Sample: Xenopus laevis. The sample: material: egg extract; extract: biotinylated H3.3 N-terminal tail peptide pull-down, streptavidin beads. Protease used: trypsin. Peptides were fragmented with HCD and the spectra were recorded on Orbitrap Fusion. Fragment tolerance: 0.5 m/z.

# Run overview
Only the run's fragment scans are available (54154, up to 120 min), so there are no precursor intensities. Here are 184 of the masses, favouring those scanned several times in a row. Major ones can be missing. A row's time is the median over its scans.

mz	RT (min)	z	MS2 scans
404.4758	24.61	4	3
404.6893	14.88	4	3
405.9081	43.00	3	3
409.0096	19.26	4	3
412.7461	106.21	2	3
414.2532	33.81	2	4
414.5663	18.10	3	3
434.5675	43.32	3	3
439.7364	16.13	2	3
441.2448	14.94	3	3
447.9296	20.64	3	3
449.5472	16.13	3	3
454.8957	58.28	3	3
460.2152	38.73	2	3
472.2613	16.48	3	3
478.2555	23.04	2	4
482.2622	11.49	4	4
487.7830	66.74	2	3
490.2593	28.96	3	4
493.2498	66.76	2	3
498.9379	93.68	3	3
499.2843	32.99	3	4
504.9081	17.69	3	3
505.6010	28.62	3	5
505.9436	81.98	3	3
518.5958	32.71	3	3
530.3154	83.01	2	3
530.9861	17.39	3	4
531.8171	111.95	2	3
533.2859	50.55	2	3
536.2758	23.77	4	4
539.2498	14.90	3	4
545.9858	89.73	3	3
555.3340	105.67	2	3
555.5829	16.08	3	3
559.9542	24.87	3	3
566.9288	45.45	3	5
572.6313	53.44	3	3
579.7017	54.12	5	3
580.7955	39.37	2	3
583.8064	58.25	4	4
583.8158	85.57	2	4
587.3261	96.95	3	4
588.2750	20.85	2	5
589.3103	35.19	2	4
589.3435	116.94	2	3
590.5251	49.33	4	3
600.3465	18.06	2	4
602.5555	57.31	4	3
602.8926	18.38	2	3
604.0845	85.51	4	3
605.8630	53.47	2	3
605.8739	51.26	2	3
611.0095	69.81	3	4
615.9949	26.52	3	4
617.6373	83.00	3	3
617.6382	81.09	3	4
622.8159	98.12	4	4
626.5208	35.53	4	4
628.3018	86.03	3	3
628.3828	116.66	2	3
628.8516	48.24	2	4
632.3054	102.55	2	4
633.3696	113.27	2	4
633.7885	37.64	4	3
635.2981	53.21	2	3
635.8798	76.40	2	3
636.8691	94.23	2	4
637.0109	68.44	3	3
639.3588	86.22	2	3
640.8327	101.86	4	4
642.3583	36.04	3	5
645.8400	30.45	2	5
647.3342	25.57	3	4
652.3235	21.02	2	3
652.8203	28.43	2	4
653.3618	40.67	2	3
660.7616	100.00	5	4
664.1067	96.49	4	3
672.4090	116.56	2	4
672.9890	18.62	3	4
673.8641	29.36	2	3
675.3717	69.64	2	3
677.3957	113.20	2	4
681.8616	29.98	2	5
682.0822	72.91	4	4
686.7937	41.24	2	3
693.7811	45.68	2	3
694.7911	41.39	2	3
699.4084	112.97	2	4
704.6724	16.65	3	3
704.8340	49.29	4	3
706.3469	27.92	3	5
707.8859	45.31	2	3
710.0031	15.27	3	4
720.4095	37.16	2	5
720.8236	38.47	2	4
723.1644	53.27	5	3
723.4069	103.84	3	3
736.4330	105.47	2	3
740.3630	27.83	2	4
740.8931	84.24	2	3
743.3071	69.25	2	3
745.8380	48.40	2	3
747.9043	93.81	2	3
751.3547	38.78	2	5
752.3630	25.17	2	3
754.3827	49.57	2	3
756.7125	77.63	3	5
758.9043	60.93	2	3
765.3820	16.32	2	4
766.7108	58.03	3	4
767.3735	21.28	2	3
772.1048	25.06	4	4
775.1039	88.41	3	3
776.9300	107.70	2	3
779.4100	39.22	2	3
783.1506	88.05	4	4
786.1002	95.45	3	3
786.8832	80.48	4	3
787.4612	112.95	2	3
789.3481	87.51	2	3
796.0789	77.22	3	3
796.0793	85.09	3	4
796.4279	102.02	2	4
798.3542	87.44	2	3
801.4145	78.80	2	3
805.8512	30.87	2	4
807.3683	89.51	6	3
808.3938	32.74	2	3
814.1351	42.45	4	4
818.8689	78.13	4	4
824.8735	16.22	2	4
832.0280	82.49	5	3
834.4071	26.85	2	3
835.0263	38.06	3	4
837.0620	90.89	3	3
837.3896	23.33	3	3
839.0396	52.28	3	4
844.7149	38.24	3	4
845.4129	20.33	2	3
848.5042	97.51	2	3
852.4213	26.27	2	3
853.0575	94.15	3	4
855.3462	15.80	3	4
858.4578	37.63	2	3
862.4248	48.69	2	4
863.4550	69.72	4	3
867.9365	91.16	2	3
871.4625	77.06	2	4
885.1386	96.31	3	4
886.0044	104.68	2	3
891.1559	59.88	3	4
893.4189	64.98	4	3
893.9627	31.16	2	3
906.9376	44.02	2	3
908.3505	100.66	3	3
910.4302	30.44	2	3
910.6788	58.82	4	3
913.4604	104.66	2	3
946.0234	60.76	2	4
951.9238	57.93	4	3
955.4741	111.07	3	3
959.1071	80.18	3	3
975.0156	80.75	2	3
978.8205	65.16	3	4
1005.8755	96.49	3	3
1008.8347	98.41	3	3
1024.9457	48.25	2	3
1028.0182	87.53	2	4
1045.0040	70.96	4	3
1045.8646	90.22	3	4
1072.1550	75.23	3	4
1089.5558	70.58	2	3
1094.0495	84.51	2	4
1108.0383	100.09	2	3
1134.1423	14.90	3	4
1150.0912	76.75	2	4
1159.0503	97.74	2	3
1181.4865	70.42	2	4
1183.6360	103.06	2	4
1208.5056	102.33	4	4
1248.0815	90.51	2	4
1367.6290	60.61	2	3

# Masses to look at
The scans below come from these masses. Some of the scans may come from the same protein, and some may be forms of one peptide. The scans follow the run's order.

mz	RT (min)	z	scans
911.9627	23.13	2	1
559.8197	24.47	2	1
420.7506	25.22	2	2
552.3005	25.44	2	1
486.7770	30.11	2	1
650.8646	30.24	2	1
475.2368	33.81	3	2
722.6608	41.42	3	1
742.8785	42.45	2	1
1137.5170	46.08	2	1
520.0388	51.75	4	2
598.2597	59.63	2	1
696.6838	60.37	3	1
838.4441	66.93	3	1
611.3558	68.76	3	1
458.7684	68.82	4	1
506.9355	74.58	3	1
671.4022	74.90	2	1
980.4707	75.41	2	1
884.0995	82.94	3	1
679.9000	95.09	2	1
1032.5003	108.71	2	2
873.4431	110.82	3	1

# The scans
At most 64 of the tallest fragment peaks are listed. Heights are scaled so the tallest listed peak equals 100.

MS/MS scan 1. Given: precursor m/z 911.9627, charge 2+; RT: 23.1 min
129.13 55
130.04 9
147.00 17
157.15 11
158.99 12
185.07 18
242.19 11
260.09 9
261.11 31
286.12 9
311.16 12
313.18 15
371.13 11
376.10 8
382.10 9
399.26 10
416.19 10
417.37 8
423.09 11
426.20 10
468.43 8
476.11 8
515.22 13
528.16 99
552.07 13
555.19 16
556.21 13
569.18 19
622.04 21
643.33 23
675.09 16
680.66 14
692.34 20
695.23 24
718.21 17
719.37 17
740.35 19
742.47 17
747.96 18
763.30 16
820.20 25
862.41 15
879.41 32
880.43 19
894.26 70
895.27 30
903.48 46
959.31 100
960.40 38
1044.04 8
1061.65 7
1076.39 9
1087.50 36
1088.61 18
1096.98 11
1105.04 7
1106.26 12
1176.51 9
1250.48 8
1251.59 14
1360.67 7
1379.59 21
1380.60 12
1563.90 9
Assignment: ALTGTEYKPVAAASSDNK
Probability: 99%
Source protein: a variant or close relative of Bifunctional glutamate/proline--tRNA ligase (eprs1.L, A0A8J1KP01)
Peak assignments: y10 = 959.31 | y1-H2O = 129.13 | y10 iso1 = 960.40 | y11 = 1087.50 | y2 = 261.11 | y13 = 1379.59 | y7 = 692.34 | b2 = 185.07 | y11 iso1 = 1088.61 | y1 = 147.00 | b7-H2O = 718.21 | y8 = 763.30 | b6-H2O = 555.19 | y9 = 862.41 | y13 iso1 = 1380.60 | a2 = 157.15 | b5-H2O = 426.20 | a5 = 416.19 | b3 = 286.12 | y3 = 376.10 | y12 = 1250.48 | b14 = 1360.67

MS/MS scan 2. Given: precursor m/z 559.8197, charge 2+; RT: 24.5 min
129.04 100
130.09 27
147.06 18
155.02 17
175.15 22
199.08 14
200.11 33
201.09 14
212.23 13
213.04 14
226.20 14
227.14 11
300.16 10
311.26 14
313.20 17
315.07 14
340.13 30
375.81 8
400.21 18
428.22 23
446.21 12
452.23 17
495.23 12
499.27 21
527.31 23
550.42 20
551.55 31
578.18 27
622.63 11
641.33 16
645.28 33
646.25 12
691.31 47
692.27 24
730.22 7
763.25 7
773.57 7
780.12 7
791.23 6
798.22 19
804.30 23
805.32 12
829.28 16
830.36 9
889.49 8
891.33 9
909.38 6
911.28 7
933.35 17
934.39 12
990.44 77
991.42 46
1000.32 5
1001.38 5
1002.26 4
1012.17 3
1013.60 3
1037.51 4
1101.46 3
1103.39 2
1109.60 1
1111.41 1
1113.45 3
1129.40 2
Assignment: KGEIIQFQR
Probability: 99%
Source protein: a variant or close relative of Bifunctional glutamate/proline--tRNA ligase (eprs1.L, A0A8J1KP01)
Peak assignments: y8 = 990.44 | y5 = 691.31 | y8 iso1 = 991.42 | precursor-NH3²⁺ = 551.55 | y4 = 578.18 | y5 iso1 = 692.27 | b4 = 428.22 | y6 = 804.30 | y1 = 175.15 | b7-H2O = 798.22 | y7 = 933.35 | a6 = 641.33 | b3 = 315.07 | y7 iso1 = 934.39 | y6 iso1 = 805.32

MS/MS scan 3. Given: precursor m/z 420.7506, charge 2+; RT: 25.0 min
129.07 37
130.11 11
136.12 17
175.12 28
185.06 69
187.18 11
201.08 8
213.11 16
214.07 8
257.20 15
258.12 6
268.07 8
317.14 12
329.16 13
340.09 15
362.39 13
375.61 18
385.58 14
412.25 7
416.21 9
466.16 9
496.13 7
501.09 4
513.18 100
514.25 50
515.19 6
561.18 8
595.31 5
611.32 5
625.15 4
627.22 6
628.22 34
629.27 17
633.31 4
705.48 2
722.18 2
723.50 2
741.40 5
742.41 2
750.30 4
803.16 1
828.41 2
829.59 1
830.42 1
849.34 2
Assignment: VIDPVAAR
Probability: 99%
Source protein: Bifunctional glutamate/proline--tRNA ligase (eprs1.L, A0A8J1KP01)
Peak assignments: y5 = 513.18 | a2 = 185.06 | y6 = 628.22 | y1 = 175.12 | y6 iso1 = 629.27 | b2 = 213.11 | y5²⁺ = 257.20 | y7-H2O²⁺ = 362.39 | y3 = 317.14 | y4 = 416.21 | y7 = 741.40 | b6 = 595.31 | y6-NH3 = 611.32 | y7 iso1 = 742.41

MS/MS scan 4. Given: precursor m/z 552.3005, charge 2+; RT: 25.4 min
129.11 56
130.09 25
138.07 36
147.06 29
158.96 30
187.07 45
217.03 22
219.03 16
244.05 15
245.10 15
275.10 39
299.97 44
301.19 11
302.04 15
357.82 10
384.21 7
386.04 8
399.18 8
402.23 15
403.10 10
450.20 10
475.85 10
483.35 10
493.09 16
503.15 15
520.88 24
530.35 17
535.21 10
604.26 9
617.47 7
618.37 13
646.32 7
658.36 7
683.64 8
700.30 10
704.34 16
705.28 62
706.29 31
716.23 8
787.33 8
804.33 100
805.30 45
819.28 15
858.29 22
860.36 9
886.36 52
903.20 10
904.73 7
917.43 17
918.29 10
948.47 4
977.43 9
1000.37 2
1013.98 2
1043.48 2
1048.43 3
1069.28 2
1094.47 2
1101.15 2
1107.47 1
Assignment: DAIVSDLDKK
Probability: 98%
Source protein: Coatomer subunit epsilon (cope.S, Q6GR46)
Peak assignments: y7 = 804.33 | y6 = 705.28 | y1-H2O = 129.11 | b2 = 187.07 | y7 iso1 = 805.30 | b3 = 299.97 | y2 = 275.10 | y6 iso1 = 706.29 | a2 = 158.96 | y1 = 147.06 | y8 = 917.43 | y4 = 503.15 | y5 = 618.37 | y8 iso1 = 918.29 | y8-H2O²⁺ = 450.20 | y7-NH3 = 787.33 | b4 = 399.18

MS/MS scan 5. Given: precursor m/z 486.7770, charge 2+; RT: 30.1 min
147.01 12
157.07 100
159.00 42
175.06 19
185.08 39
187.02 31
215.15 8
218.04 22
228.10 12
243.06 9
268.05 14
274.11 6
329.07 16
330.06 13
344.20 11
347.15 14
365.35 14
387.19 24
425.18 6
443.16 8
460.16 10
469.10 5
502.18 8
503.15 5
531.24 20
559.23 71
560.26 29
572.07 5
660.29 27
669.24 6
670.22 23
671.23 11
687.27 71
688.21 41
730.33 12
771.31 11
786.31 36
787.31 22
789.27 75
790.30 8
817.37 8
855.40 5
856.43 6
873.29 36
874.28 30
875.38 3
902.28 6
Assignment: VSVQGDLVR
Probability: 99%
Source protein: Bifunctional glutamate/proline--tRNA ligase (eprs1.L, A0A8J1KP01)
Peak assignments: y1-H2O = 157.07 | y5 = 559.23 | y6 = 687.27 | a2 = 159.00 | y6 iso1 = 688.21 | y8 = 873.29 | y7 = 786.31 | b2 = 187.02 | y5 iso1 = 560.26 | y3 = 387.19 | y6-NH3 = 670.22 | y7 iso1 = 787.31 | y1 = 175.06 | b3-H2O = 268.05 | y6²⁺ = 344.20 | y6-NH3 iso1 = 671.23 | a5 = 443.16 | y4 = 502.18 | y6-H2O = 669.24 | y2 = 274.11 | y8-NH3 = 856.43 | y8-H2O = 855.40

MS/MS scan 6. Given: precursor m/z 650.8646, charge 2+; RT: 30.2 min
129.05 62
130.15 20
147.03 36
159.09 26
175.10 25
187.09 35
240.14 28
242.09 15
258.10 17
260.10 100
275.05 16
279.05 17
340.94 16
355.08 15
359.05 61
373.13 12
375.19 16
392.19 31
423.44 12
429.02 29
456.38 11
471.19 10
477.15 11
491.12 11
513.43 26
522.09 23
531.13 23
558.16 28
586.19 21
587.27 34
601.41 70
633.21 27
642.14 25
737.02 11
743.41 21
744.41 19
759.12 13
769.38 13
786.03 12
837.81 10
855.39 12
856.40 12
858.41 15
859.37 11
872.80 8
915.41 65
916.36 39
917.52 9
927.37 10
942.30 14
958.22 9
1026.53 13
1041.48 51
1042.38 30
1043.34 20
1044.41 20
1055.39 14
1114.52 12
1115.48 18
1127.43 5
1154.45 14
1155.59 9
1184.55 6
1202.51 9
Assignment: VSAQGDLVRDLK
Probability: 99%
Source protein: Bifunctional glutamate/proline--tRNA ligase (eprs1.L, A0A8J1KP01)
Peak assignments: y2 = 260.10 | y11²⁺ = 601.41 | y8 = 915.41 | y1-H2O = 129.05 | b10 = 1041.48 | y8 iso1 = 916.36 | y1 = 147.03 | b2 = 187.09 | b10 iso1 = 1042.38 | b6 = 558.16 | b3-H2O = 240.14 | a2 = 159.09 | y4 = 531.13 | y6 = 743.41 | b3 = 258.10 | y3 = 375.19 | y2-H2O = 242.09 | y7 = 858.41 | b11 = 1154.45 | y9-NH3 = 1026.53 | y10 = 1114.52 | y7 iso1 = 859.37 | b11 iso1 = 1155.59 | y11-NH3 = 1184.55

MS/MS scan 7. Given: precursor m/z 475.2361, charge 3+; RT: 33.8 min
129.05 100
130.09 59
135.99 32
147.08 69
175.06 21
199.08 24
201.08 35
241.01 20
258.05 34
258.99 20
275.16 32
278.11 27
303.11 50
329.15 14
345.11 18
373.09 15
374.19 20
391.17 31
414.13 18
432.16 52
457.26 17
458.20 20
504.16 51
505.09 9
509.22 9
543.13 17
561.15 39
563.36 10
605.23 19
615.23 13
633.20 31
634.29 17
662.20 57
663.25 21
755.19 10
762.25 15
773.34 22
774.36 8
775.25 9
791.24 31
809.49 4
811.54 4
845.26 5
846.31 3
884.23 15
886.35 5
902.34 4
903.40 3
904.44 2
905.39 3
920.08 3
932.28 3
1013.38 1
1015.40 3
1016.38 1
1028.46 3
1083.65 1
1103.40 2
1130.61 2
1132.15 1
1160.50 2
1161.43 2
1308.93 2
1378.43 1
Assignment: KFDLEETEEGVK
Probability: 99%
Source protein: Eukaryotic translation initiation factor 2 subunit 2 (eif2s2.L, Q6Q4H9)
Peak assignments: y1-H2O = 129.05 | y1 = 147.08 | y6 = 662.20 | y4 = 432.16 | b4 = 504.16 | y3 = 303.11 | y5 = 561.15 | b2-H2O = 258.05 | y7 = 791.24 | b5 = 633.20 | b3 = 391.17 | y6 iso1 = 663.25 | a5 = 605.23 | y4-H2O = 414.13 | y5-H2O = 543.13 | b5 iso1 = 634.29 | b6 = 762.25 | b5-H2O = 615.23 | b4 iso1 = 505.09 | b7-H2O = 845.26 | y8-H2O = 902.34 | y9-H2O = 1015.40 | y8-H2O iso1 = 903.40 | b10-H2O = 1160.50 | b9-H2O = 1103.40 | y9-H2O iso1 = 1016.38

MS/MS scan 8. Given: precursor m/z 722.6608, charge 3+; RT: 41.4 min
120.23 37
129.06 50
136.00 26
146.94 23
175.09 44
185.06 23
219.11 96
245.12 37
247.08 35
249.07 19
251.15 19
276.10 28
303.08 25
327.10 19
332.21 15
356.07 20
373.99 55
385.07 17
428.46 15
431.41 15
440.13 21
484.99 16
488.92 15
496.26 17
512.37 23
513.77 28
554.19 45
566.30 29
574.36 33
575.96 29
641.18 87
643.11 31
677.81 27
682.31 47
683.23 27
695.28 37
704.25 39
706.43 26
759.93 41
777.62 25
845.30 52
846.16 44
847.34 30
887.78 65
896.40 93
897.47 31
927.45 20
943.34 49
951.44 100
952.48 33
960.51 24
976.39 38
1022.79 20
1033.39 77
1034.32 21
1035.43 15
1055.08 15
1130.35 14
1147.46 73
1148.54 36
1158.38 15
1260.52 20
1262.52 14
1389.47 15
Assignment: VFQGTDEELNGMYQNHQR
Probability: 99%
Source protein: DNA repair protein RAD50.L (rad50.L, A0A1L8GXM0)
Peak assignments: a2 = 219.11 | y15²⁺ = 896.40 | y8 = 1033.39 | y9 = 1147.46 | y6 = 845.30 | y5 = 682.31 | y4 = 554.19 | y1 = 175.09 | y12²⁺ = 759.93 | y7 = 976.39 | y11²⁺ = 695.28 | y9 iso1 = 1148.54 | b2 = 247.08 | y9²⁺ = 574.36 | y5 iso1 = 683.23 | Y immonium = 136.00 | y2 = 303.08 | y16²⁺ = 960.51 | y8 iso1 = 1034.32 | y3 = 440.13 | y10 = 1260.52 | y7²⁺ = 488.92 | y11 = 1389.47

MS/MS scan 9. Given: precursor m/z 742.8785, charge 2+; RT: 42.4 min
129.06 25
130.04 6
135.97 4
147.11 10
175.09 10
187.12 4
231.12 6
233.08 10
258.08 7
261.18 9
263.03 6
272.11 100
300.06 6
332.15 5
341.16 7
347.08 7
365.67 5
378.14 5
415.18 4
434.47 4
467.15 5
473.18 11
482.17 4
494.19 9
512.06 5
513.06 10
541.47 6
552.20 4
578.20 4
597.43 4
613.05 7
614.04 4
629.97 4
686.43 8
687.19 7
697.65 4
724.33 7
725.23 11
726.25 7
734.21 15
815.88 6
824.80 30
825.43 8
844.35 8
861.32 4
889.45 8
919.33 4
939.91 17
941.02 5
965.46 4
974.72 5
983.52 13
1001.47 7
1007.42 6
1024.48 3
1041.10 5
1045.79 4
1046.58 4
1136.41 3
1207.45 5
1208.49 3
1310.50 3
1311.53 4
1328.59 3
Assignment: LFAEYLSNESRR
Probability: 99%
Source protein: a variant or close relative of Coatomer subunit epsilon (cope.S, Q6GR46)
Peak assignments: precursor-H2O²⁺ = 734.21 | y8²⁺ = 513.06 | a2 = 233.08 | y1 = 175.09 | b2 = 261.18 | y11²⁺ = 686.43 | y7-NH3 = 844.35 | y10²⁺ = 613.05 | y8-NH3 = 1007.42 | b3 = 332.15 | Y immonium = 135.97 | y8 = 1024.48 | b11 = 1310.50

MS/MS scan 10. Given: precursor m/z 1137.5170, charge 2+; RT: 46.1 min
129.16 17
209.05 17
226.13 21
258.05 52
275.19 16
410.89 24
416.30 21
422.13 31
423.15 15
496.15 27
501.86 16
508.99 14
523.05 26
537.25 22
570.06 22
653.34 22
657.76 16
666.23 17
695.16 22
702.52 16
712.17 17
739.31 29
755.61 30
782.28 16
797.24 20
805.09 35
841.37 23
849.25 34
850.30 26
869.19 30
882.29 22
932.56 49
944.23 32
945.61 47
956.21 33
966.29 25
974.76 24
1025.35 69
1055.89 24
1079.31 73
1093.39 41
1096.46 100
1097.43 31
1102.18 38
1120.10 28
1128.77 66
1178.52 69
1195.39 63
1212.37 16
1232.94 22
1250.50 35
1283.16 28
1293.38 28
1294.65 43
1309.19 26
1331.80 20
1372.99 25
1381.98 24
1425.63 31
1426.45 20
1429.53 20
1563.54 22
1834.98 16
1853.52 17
Assignment: AHSDLTSHMVVANNMEDFQK
Probability: 99%
Source protein: Bifunctional glutamate/proline--tRNA ligase (eprs1.L, A0A8J1KP01)
Peak assignments: y9 = 1096.46 | b10 = 1079.31 | b11 = 1178.52 | y8 = 1025.35 | precursor-H2O²⁺ = 1128.77 | y10 = 1195.39 | y2-NH3 = 258.05 | y16²⁺ = 932.56 | y11 = 1294.65 | y19²⁺ = 1102.18 | b15²⁺ = 805.09 | b8 = 849.25 | y9 iso1 = 1097.43 | y12 = 1425.63 | y3 = 422.13 | b14²⁺ = 739.31 | a5 = 496.15 | b4 = 410.89 | y4 = 537.25 | y12 iso1 = 1426.45 | y6 = 797.24 | y5 = 666.23 | b7 = 712.17 | b2 = 209.05 | y13²⁺ = 782.28 | y2 = 275.19

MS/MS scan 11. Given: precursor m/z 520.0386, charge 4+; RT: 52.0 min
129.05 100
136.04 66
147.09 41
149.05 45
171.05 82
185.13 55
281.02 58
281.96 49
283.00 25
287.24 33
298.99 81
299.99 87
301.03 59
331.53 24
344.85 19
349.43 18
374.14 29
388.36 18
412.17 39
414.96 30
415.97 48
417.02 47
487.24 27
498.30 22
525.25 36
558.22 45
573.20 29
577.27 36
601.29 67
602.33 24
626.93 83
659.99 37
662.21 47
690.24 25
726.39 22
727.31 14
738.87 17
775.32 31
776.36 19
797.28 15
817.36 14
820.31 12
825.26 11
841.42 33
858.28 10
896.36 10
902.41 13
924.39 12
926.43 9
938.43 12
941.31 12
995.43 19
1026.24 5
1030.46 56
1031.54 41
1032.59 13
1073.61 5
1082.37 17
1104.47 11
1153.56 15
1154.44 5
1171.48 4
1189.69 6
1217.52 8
Assignment: VVVRFPPEASGYLHIGHAK
Probability: 99%
Source protein: Bifunctional glutamate/proline--tRNA ligase (eprs1.L, A0A8J1KP01)
Peak assignments: y1-H2O = 129.05 | y17³⁺ = 626.93 | a2 = 171.05 | b5 = 601.29 | Y immonium = 136.04 | y6 = 662.21 | y1 = 147.09 | y4 = 412.17 | y18³⁺ = 659.99 | y11²⁺ = 577.27 | y5 = 525.25 | y7 = 775.32 | y13²⁺ = 690.24 | b5 iso1 = 602.33 | y9²⁺ or b9²⁺ = 498.30 | y9 or b9 = 995.43 | y7 iso1 = 776.36 | y7²⁺ = 388.36 | y14²⁺ = 738.87 | y11 = 1153.56 | y8 = 938.43 | b8 = 924.39 | y11 iso1 = 1154.44

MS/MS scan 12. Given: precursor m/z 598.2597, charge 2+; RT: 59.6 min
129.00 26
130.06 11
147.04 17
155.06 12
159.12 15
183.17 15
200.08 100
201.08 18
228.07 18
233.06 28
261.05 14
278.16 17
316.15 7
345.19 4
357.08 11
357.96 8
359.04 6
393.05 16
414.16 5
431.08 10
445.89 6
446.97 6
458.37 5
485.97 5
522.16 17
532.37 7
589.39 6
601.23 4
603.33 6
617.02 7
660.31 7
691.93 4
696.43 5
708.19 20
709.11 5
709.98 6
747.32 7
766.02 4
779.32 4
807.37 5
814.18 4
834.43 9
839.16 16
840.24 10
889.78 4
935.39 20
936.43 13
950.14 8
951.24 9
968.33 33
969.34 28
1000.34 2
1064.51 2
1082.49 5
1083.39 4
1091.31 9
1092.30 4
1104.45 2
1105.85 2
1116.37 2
Assignment: NIEMWEDMK
Probability: 99%
Source protein: Bifunctional glutamate/proline--tRNA ligase (eprs1.L, A0A8J1KP01)
Peak assignments: a2 = 200.08 | y7 = 968.33 | y1-H2O = 129.00 | y5 = 708.19 | b2 = 228.07 | y1 = 147.04 | y4 = 522.16 | y2 = 278.16 | y3 = 393.05 | y6 = 839.16 | W immonium = 159.12 | y2-NH3 = 261.05 | b3 = 357.08 | y6 iso1 = 840.24 | y7-NH3 = 951.24 | precursor-H2O²⁺ = 589.39 | y5 iso1 = 709.11

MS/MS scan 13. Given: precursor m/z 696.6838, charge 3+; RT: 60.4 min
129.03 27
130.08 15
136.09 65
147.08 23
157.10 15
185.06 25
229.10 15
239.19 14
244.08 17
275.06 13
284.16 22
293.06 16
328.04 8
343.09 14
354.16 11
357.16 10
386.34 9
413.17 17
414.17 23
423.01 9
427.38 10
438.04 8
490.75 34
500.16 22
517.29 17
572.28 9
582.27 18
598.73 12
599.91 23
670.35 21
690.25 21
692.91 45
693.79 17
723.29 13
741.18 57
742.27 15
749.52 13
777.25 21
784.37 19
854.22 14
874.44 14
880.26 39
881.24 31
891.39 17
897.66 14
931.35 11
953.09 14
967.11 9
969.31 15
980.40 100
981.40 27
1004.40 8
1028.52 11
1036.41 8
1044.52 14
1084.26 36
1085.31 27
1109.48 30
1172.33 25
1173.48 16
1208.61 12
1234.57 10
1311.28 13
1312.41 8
Assignment: RADAPDDLDDLNFLNQKK
Probability: 99%
Source protein: Eukaryotic translation initiation factor 2 subunit 2 (eif2s2.L, Q6Q4H9)
Peak assignments: b7 = 741.18 | b10 = 1084.26 | b10 iso1 = 1085.31 | a1 or y1-H2O = 129.03 | b4 = 414.17 | y1 = 147.08 | y4-NH3 = 500.16 | y6 or b14-H2O²⁺ = 777.25 | y7 = 891.39 | y4 = 517.29 | b9 = 969.31 | b7 iso1 = 742.27 | b3 = 343.09 | y7-NH3 = 874.44 | b8 = 854.22 | y2 = 275.06 | b12 = 1311.28 | y16²⁺ = 931.35 | y10 = 1234.57 | b12 iso1 = 1312.41 | y8 = 1004.40

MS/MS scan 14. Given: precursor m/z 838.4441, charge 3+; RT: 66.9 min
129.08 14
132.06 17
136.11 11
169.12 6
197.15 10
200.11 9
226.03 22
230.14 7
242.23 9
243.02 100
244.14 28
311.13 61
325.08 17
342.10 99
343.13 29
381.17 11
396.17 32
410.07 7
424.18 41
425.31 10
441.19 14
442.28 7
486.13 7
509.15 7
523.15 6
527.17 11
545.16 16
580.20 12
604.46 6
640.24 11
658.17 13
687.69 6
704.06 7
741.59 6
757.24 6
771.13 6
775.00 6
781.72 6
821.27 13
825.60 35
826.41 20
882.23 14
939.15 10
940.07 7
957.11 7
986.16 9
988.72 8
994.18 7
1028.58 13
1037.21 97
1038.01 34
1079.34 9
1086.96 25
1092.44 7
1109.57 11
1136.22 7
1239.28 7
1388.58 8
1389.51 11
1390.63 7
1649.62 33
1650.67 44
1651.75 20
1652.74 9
Assignment: NQVVPVNIPDAQEGMLEVAKHPK
Probability: 99%
Source protein: a variant or close relative of Bifunctional glutamate/proline--tRNA ligase (eprs1.L, A0A8J1KP01)
Peak assignments: b2 = 243.02 | b3 = 342.10 | y19²⁺ = 1037.21 | b4-NH3 = 424.18 | y15²⁺ = 825.60 | y15 = 1649.62 | y2 = 244.14 | y20²⁺ = 1086.96 | b2-NH3 or y2-H2O = 226.03 | b3-NH3 = 325.08 | b4 = 441.19 | y1-H2O = 129.08 | y16²⁺ = 882.23 | y5 = 580.20 | y3 = 381.17 | y10 = 1109.57 | y17²⁺ = 939.15 | b4-NH3 iso1 = 425.31 | y18²⁺ = 988.72 | y21²⁺ = 1136.22 | b19-H2O²⁺ = 994.18 | y10-NH3 = 1092.44 | y4 = 509.15

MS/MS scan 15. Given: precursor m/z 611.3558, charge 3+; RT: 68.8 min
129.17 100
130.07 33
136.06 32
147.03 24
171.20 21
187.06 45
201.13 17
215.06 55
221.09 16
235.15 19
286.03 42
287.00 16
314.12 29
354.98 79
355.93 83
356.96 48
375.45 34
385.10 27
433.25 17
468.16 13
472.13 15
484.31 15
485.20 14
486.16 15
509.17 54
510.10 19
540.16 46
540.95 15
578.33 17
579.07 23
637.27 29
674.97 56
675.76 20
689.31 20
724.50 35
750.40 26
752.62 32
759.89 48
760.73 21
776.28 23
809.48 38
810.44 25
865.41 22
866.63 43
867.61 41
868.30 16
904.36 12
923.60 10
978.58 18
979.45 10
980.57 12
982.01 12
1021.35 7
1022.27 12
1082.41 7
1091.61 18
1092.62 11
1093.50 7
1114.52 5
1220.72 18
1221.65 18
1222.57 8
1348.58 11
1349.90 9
Assignment: VDVAVKELLDLKAQYK
Probability: 99%
Source protein: Bifunctional glutamate/proline--tRNA ligase (eprs1.L, A0A8J1KP01)
Peak assignments: y11²⁺ = 674.97 | b2 = 215.06 | y4 = 509.17 | y13²⁺ = 759.89 | y14³⁺ = 540.16 | a2 = 187.06 | y15²⁺ = 866.63 | a3 = 286.03 | y14²⁺ = 809.48 | y12²⁺ = 724.50 | Y immonium = 136.06 | b3 = 314.12 | y5 = 637.27 | b4 = 385.10 | y6 = 750.40 | y1 = 147.03 | y7 = 865.41 | b13-NH3²⁺ or b13-H2O²⁺ = 689.31 | y4 iso1 = 510.10 | y9 = 1091.61 | y8 = 978.58 | y10 = 1220.72 | y7²⁺ = 433.25 | y15³⁺ = 578.33 | b9²⁺ or b5 = 484.31 | y11 = 1348.58 | y9 iso1 = 1092.62 | y8 iso1 = 979.45 | b10 = 1082.41

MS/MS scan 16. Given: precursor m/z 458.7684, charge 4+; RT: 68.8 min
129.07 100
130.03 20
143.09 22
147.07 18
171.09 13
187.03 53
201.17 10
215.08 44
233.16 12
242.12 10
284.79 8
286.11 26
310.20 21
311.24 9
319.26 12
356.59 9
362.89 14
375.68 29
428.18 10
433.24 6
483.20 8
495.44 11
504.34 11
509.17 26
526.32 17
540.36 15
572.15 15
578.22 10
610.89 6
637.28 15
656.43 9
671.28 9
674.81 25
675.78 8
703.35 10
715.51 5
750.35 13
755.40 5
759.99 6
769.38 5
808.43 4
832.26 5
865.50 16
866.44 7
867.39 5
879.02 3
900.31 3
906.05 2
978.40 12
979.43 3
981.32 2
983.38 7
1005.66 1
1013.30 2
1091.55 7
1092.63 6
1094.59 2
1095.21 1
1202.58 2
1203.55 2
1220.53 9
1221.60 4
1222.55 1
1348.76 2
Same neutral mass as scan 15, at another charge and at about the same time. Shared peaks include that scan's y7, y7²⁺, y8, y9, y10, y11, y11²⁺ and y13²⁺.
Assignment: VDVAVKELLDLKAQYK
Probability: 99%
Source protein: Bifunctional glutamate/proline--tRNA ligase (eprs1.L, A0A8J1KP01)
Peak assignments: y1-H2O = 129.07 | a2 = 187.03 | b2 = 215.08 | y6²⁺ = 375.68 | a3 = 286.11 | y4 = 509.17 | y11²⁺ = 674.81 | y2 = 310.20 | y1 = 147.07 | y7 = 865.50 | y5 = 637.28 | y6 = 750.35 | y5²⁺ = 319.26 | y8 = 978.40 | b8²⁺ = 428.18 | y10 = 1220.53 | y12³⁺ = 483.20 | y9 = 1091.55 | y7 iso1 = 866.44 | y7²⁺ = 433.24 | y10²⁺ = 610.89 | y13²⁺ = 759.99 | y12-H2O²⁺ = 715.51 | y10 iso1 = 1221.60 | y8 iso1 = 979.43 | y11 = 1348.76

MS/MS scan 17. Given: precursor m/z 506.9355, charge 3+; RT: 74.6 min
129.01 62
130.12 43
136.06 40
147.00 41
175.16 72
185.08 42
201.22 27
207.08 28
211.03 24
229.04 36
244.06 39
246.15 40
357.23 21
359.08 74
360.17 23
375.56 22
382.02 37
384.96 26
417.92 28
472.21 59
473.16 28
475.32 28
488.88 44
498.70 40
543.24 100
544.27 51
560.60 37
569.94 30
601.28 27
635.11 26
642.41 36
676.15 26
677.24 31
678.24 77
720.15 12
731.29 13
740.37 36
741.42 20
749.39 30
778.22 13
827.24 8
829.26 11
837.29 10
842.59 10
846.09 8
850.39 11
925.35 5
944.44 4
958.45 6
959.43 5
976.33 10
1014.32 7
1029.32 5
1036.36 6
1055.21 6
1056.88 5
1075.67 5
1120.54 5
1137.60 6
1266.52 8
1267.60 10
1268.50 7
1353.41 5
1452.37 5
Assignment: TEQLALNFQNGVGK
Probability: 40%
Alternative assignments: QEVDAPQTKIYAR, probability 20%
Another sequence also explains some of the peaks.
Peak assignments for the leading candidate: b5 = 543.24 | b3 = 359.08 | y1-H2O = 129.01 | b4 = 472.21 | y9²⁺ = 488.88 | y1 = 147.00 | y7 = 749.39 | y4 = 360.17 | y7²⁺ = 375.56

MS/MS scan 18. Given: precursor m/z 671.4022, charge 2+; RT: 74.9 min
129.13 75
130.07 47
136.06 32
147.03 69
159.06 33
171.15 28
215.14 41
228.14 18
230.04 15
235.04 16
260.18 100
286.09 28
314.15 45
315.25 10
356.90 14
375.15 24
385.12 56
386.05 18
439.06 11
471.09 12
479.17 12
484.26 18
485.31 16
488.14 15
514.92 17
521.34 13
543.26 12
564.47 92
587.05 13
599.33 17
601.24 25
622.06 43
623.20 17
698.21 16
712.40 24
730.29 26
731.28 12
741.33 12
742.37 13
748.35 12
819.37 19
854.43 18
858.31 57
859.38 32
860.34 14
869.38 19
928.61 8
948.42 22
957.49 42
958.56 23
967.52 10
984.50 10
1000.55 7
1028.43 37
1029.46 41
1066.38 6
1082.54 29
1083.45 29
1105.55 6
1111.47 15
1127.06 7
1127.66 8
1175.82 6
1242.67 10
Relative to scan 16, this peptide measures about 490.25 Da lighter. Shared peaks include scan 16's b2 and y1. Moved by the same mass: that scan's y6 to 260.18 (y2 here), y7 to 375.15 (y3 here), y8 to 488.14 (y4 here), y9 to 601.24 (y5 here), y10 to 730.29 (y6 here).
Assignment: VDVAVKELLDLK
Probability: 99%
Source protein: Bifunctional glutamate/proline--tRNA ligase (eprs1.L, A0A8J1KP01)
Peak assignments: y2 = 260.18 | y10²⁺ = 564.47 | y1-H2O = 129.13 | y1 = 147.03 | y7 = 858.31 | b4 = 385.12 | b3 = 314.15 | y11²⁺ = 622.06 | y8 = 957.49 | b2 = 215.14 | y9 = 1028.43 | y7 iso1 = 859.38 | b10 = 1082.54 | a3 = 286.09 | y6 = 730.29 | y5 = 601.24 | y3 = 375.15 | y6-H2O = 712.40 | y8 iso1 = 958.56 | b4 iso1 = 386.05 | b5 = 484.26 | b8 = 854.43 | y9²⁺ = 514.92 | y4 = 488.14 | y8²⁺ = 479.17 | b7 = 741.33 | y6 iso1 = 731.28 | b9 = 967.52 | y11 = 1242.67 | y10 = 1127.66

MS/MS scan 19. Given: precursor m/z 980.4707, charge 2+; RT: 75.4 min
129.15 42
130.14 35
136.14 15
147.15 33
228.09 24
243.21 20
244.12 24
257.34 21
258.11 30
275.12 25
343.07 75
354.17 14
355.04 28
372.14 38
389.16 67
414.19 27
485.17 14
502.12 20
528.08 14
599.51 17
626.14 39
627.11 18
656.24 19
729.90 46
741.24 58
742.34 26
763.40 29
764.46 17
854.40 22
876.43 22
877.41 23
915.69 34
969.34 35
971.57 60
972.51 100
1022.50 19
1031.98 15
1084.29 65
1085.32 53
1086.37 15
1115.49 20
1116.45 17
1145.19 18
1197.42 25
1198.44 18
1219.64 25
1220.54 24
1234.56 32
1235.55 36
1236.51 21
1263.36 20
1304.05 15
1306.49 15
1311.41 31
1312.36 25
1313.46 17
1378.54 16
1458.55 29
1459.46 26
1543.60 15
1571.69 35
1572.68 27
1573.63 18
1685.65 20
Relative to scan 13, this peptide measures about 128.10 Da lighter. The peaks in common include scan 13's b3, b4, b7, b8, b9, b10, b12 and y1. Moved by the same mass: scan 13's y4 to 389.16 (y3 here), y7 to 763.40 (y6 here), y8 to 876.43 (y7 here).
Assignment: RADAPDDLDDLNFLNQK
Probability: 99%
Source protein: Eukaryotic translation initiation factor 2 subunit 2 (eif2s2.L, Q6Q4H9)
Peak assignments: b3 = 343.07 | y3 = 389.16 | b10 = 1084.29 | precursor-H2O²⁺ = 971.57 | b7 = 741.24 | b10 iso1 = 1085.32 | b13²⁺ = 729.90 | a1 or y1-H2O = 129.15 | b6 = 626.14 | y3-NH3 = 372.14 | b14 = 1571.69 | b9 = 969.34 | y1 = 147.15 | b12 = 1311.41 | y2-NH3 = 258.11 | b13 = 1458.55 | y6 = 763.40 | b14 iso1 = 1572.68 | b4 = 414.19 | b13 iso1 = 1459.46 | b7 iso1 = 742.34 | y2 = 275.12 | b12 iso1 = 1312.36 | b11 = 1197.42 | y10 = 1219.64 | b2 = 228.09 | y10 iso1 = 1220.54 | y7 = 876.43 | b8 = 854.40 | b15 = 1685.65 | y4 = 502.12 | b12²⁺ = 656.24 | b6 iso1 = 627.11 | b11 iso1 = 1198.44 | y6 iso1 = 764.46 | y4-NH3 or b9²⁺ = 485.17

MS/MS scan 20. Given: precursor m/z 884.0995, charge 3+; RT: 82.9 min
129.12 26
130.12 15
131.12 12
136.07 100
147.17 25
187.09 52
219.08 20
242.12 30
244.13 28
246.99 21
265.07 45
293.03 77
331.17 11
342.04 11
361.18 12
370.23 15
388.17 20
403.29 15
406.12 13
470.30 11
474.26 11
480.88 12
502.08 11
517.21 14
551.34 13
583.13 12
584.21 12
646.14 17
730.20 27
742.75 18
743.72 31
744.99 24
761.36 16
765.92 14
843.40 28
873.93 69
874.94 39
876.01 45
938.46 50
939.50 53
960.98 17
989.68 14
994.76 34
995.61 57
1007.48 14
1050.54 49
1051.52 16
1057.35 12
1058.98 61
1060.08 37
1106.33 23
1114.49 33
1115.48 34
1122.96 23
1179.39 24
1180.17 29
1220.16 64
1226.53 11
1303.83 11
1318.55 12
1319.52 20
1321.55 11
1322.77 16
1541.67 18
Assignment: YELQQLEGSSDRLQELDEELQK
Probability: 99%
Source protein: DNA repair protein RAD50.L (rad50.L, A0A1L8GXM0)
Peak assignments: Y immonium = 136.07 | b2 = 293.03 | y15²⁺ = 873.93 | y18²⁺ = 1058.98 | y16²⁺ = 938.46 | a2 = 265.07 | y1-H2O = 129.12 | y1 = 147.17 | y19²⁺ or b19-H2O²⁺ = 1122.96 | y3 or b3-H2O = 388.17 | y5 = 646.14 | y6 = 761.36 | y3-H2O = 370.23 | y4 or b4-NH3 = 517.21 | b3 = 406.12 | y15³⁺ = 583.13

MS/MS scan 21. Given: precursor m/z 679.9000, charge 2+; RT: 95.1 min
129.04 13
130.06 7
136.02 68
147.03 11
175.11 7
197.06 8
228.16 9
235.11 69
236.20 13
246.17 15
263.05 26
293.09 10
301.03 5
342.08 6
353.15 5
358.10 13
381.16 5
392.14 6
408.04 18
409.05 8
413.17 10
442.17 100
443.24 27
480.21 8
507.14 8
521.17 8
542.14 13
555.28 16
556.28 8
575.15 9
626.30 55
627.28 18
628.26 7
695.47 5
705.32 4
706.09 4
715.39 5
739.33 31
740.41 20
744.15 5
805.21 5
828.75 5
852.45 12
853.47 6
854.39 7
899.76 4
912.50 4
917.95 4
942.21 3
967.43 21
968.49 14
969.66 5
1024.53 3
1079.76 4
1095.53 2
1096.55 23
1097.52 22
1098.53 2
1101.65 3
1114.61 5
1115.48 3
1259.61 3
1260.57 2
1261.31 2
Assignment: VYEDLLAIPVVK
Probability: 99%
Source protein: Bifunctional glutamate/proline--tRNA ligase (eprs1.L, A0A8J1KP01)
Peak assignments: y4 = 442.17 | a2 = 235.11 | Y immonium = 136.02 | y6 = 626.30 | y7 = 739.33 | y4 iso1 = 443.24 | b2 = 263.05 | y10 = 1096.55 | y9 = 967.43 | y6 iso1 = 627.28 | y5 = 555.28 | y2 = 246.17 | y9 iso1 = 968.49 | y1-H2O = 129.04 | y8 = 852.45 | y1 = 147.03 | y2-H2O = 228.16 | b4 = 507.14 | y5 iso1 = 556.28 | y8 iso1 = 853.47 | b3 = 392.14 | b6-H2O = 715.39 | a6 = 705.32 | y11 = 1259.61 | b10-H2O = 1095.53 | y11 iso1 = 1260.57

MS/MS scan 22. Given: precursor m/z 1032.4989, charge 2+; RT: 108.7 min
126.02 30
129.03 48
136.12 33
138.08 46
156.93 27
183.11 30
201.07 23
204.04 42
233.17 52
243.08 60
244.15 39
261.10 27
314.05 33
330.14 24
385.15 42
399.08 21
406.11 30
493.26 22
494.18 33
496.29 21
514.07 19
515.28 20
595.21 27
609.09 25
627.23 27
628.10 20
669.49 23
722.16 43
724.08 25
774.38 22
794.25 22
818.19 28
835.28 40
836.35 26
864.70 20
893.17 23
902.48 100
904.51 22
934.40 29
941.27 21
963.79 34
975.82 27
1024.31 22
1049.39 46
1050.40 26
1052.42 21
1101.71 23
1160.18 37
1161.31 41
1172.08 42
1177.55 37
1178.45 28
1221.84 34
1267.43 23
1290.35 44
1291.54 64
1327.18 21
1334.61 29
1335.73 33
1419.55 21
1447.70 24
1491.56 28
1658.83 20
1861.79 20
Assignment: IFPSEAELQDVINDMQSK
Probability: 99%
Source protein: DNA repair protein RAD50.L (rad50.L, A0A1L8GXM0)
Peak assignments: y16²⁺ = 902.48 | b2-H2O = 243.08 | a2 = 233.17 | y1-H2O = 129.03 | y9 = 1049.39 | y11 = 1290.35 | y6 = 722.16 | y7 = 835.28 | y10 = 1177.55 | y8 = 934.40 | y7-NH3 = 818.19 | y10 iso1 = 1178.45 | b2 = 261.10 | y17²⁺ = 975.82 | b6-H2O = 627.23 | y7 iso1 = 836.35 | y9 iso1 = 1050.40 | a3 = 330.14 | y4 = 493.26 | b7 = 774.38 | y12 = 1419.55

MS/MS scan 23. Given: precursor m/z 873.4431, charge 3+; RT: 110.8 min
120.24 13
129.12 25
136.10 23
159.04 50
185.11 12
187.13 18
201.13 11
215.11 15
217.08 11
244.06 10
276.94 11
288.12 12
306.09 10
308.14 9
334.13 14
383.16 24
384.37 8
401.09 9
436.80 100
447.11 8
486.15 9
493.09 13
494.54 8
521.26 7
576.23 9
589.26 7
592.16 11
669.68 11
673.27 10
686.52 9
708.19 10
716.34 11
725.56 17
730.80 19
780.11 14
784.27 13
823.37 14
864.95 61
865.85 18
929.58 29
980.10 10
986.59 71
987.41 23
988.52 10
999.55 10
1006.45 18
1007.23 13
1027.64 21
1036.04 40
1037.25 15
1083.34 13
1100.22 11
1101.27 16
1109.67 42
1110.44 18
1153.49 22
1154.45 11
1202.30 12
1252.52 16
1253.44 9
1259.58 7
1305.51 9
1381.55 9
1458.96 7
Assignment: LTWFVNEGLVNGWDDPRFPTVR
Probability: 99%
Source protein: a variant or close relative of Bifunctional glutamate/proline--tRNA ligase (eprs1.L, A0A8J1KP01)
Peak assignments: y7²⁺ = 436.80 | y17²⁺ = 986.59 | y15²⁺ = 864.95 | W immonium = 159.04 | y19²⁺ = 1109.67 | y18²⁺ = 1036.04 | y16²⁺ or b8-H2O = 929.58 | b3-H2O = 383.16 | y12²⁺ = 730.80 | a2 = 187.13 | b2 = 215.11 | y13²⁺ = 780.11 | F immonium = 120.24 | y11²⁺ = 673.27 | b3 = 401.09 | y8²⁺ = 494.54

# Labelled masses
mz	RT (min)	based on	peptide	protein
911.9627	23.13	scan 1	ALTGTEYKPVAAASSDNK	a variant or close relative of eprs1.L
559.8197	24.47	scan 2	KGEIIQFQR	a variant or close relative of eprs1.L
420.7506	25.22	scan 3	VIDPVAAR	eprs1.L
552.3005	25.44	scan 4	DAIVSDLDKK	cope.S
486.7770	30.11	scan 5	VSVQGDLVR	eprs1.L
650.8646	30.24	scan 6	VSAQGDLVRDLK	eprs1.L
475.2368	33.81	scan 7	KFDLEETEEGVK	eif2s2.L
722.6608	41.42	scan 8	VFQGTDEELNGMYQNHQR	rad50.L
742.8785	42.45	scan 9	LFAEYLSNESRR	a variant or close relative of cope.S
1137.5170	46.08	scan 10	AHSDLTSHMVVANNMEDFQK	eprs1.L
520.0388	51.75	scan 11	VVVRFPPEASGYLHIGHAK	eprs1.L
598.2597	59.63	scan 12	NIEMWEDMK	eprs1.L
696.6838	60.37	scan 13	RADAPDDLDDLNFLNQKK	eif2s2.L
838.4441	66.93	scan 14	NQVVPVNIPDAQEGMLEVAKHPK	a variant or close relative of eprs1.L
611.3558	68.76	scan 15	VDVAVKELLDLKAQYK	eprs1.L
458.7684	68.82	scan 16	VDVAVKELLDLKAQYK	eprs1.L
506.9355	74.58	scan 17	TEQLALNFQNGVGK (only a guess)	-
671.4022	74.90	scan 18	VDVAVKELLDLK	eprs1.L
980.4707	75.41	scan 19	RADAPDDLDDLNFLNQK	eif2s2.L
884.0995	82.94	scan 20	YELQQLEGSSDRLQELDEELQK	rad50.L
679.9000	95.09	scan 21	VYEDLLAIPVVK	eprs1.L
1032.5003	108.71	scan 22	IFPSEAELQDVINDMQSK	rad50.L
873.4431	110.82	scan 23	LTWFVNEGLVNGWDDPRFPTVR	a variant or close relative of eprs1.L

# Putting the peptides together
- Scans 1, 2, 3, 5, 6, 10, 11, 12, 14, 15, 16, 18, 21 and 23: 13 peptides of Bifunctional glutamate/proline--tRNA ligase (eprs1.L, A0A8J1KP01) or of its close relatives.
- Scans 4 and 9: 2 peptides of Coatomer subunit epsilon (cope.S, Q6GR46) or of its close relatives.
- Scans 7, 13 and 19: 3 peptides of Eukaryotic translation initiation factor 2 subunit 2 (eif2s2.L, Q6Q4H9). These scans cover residues 65-82 and 89-100 of its 335 residues.
- Scans 8, 20 and 22: 3 peptides of DNA repair protein RAD50.L (rad50.L, A0A1L8GXM0). These scans cover residues 296-313, 462-483 and 687-704 of its 1312 residues.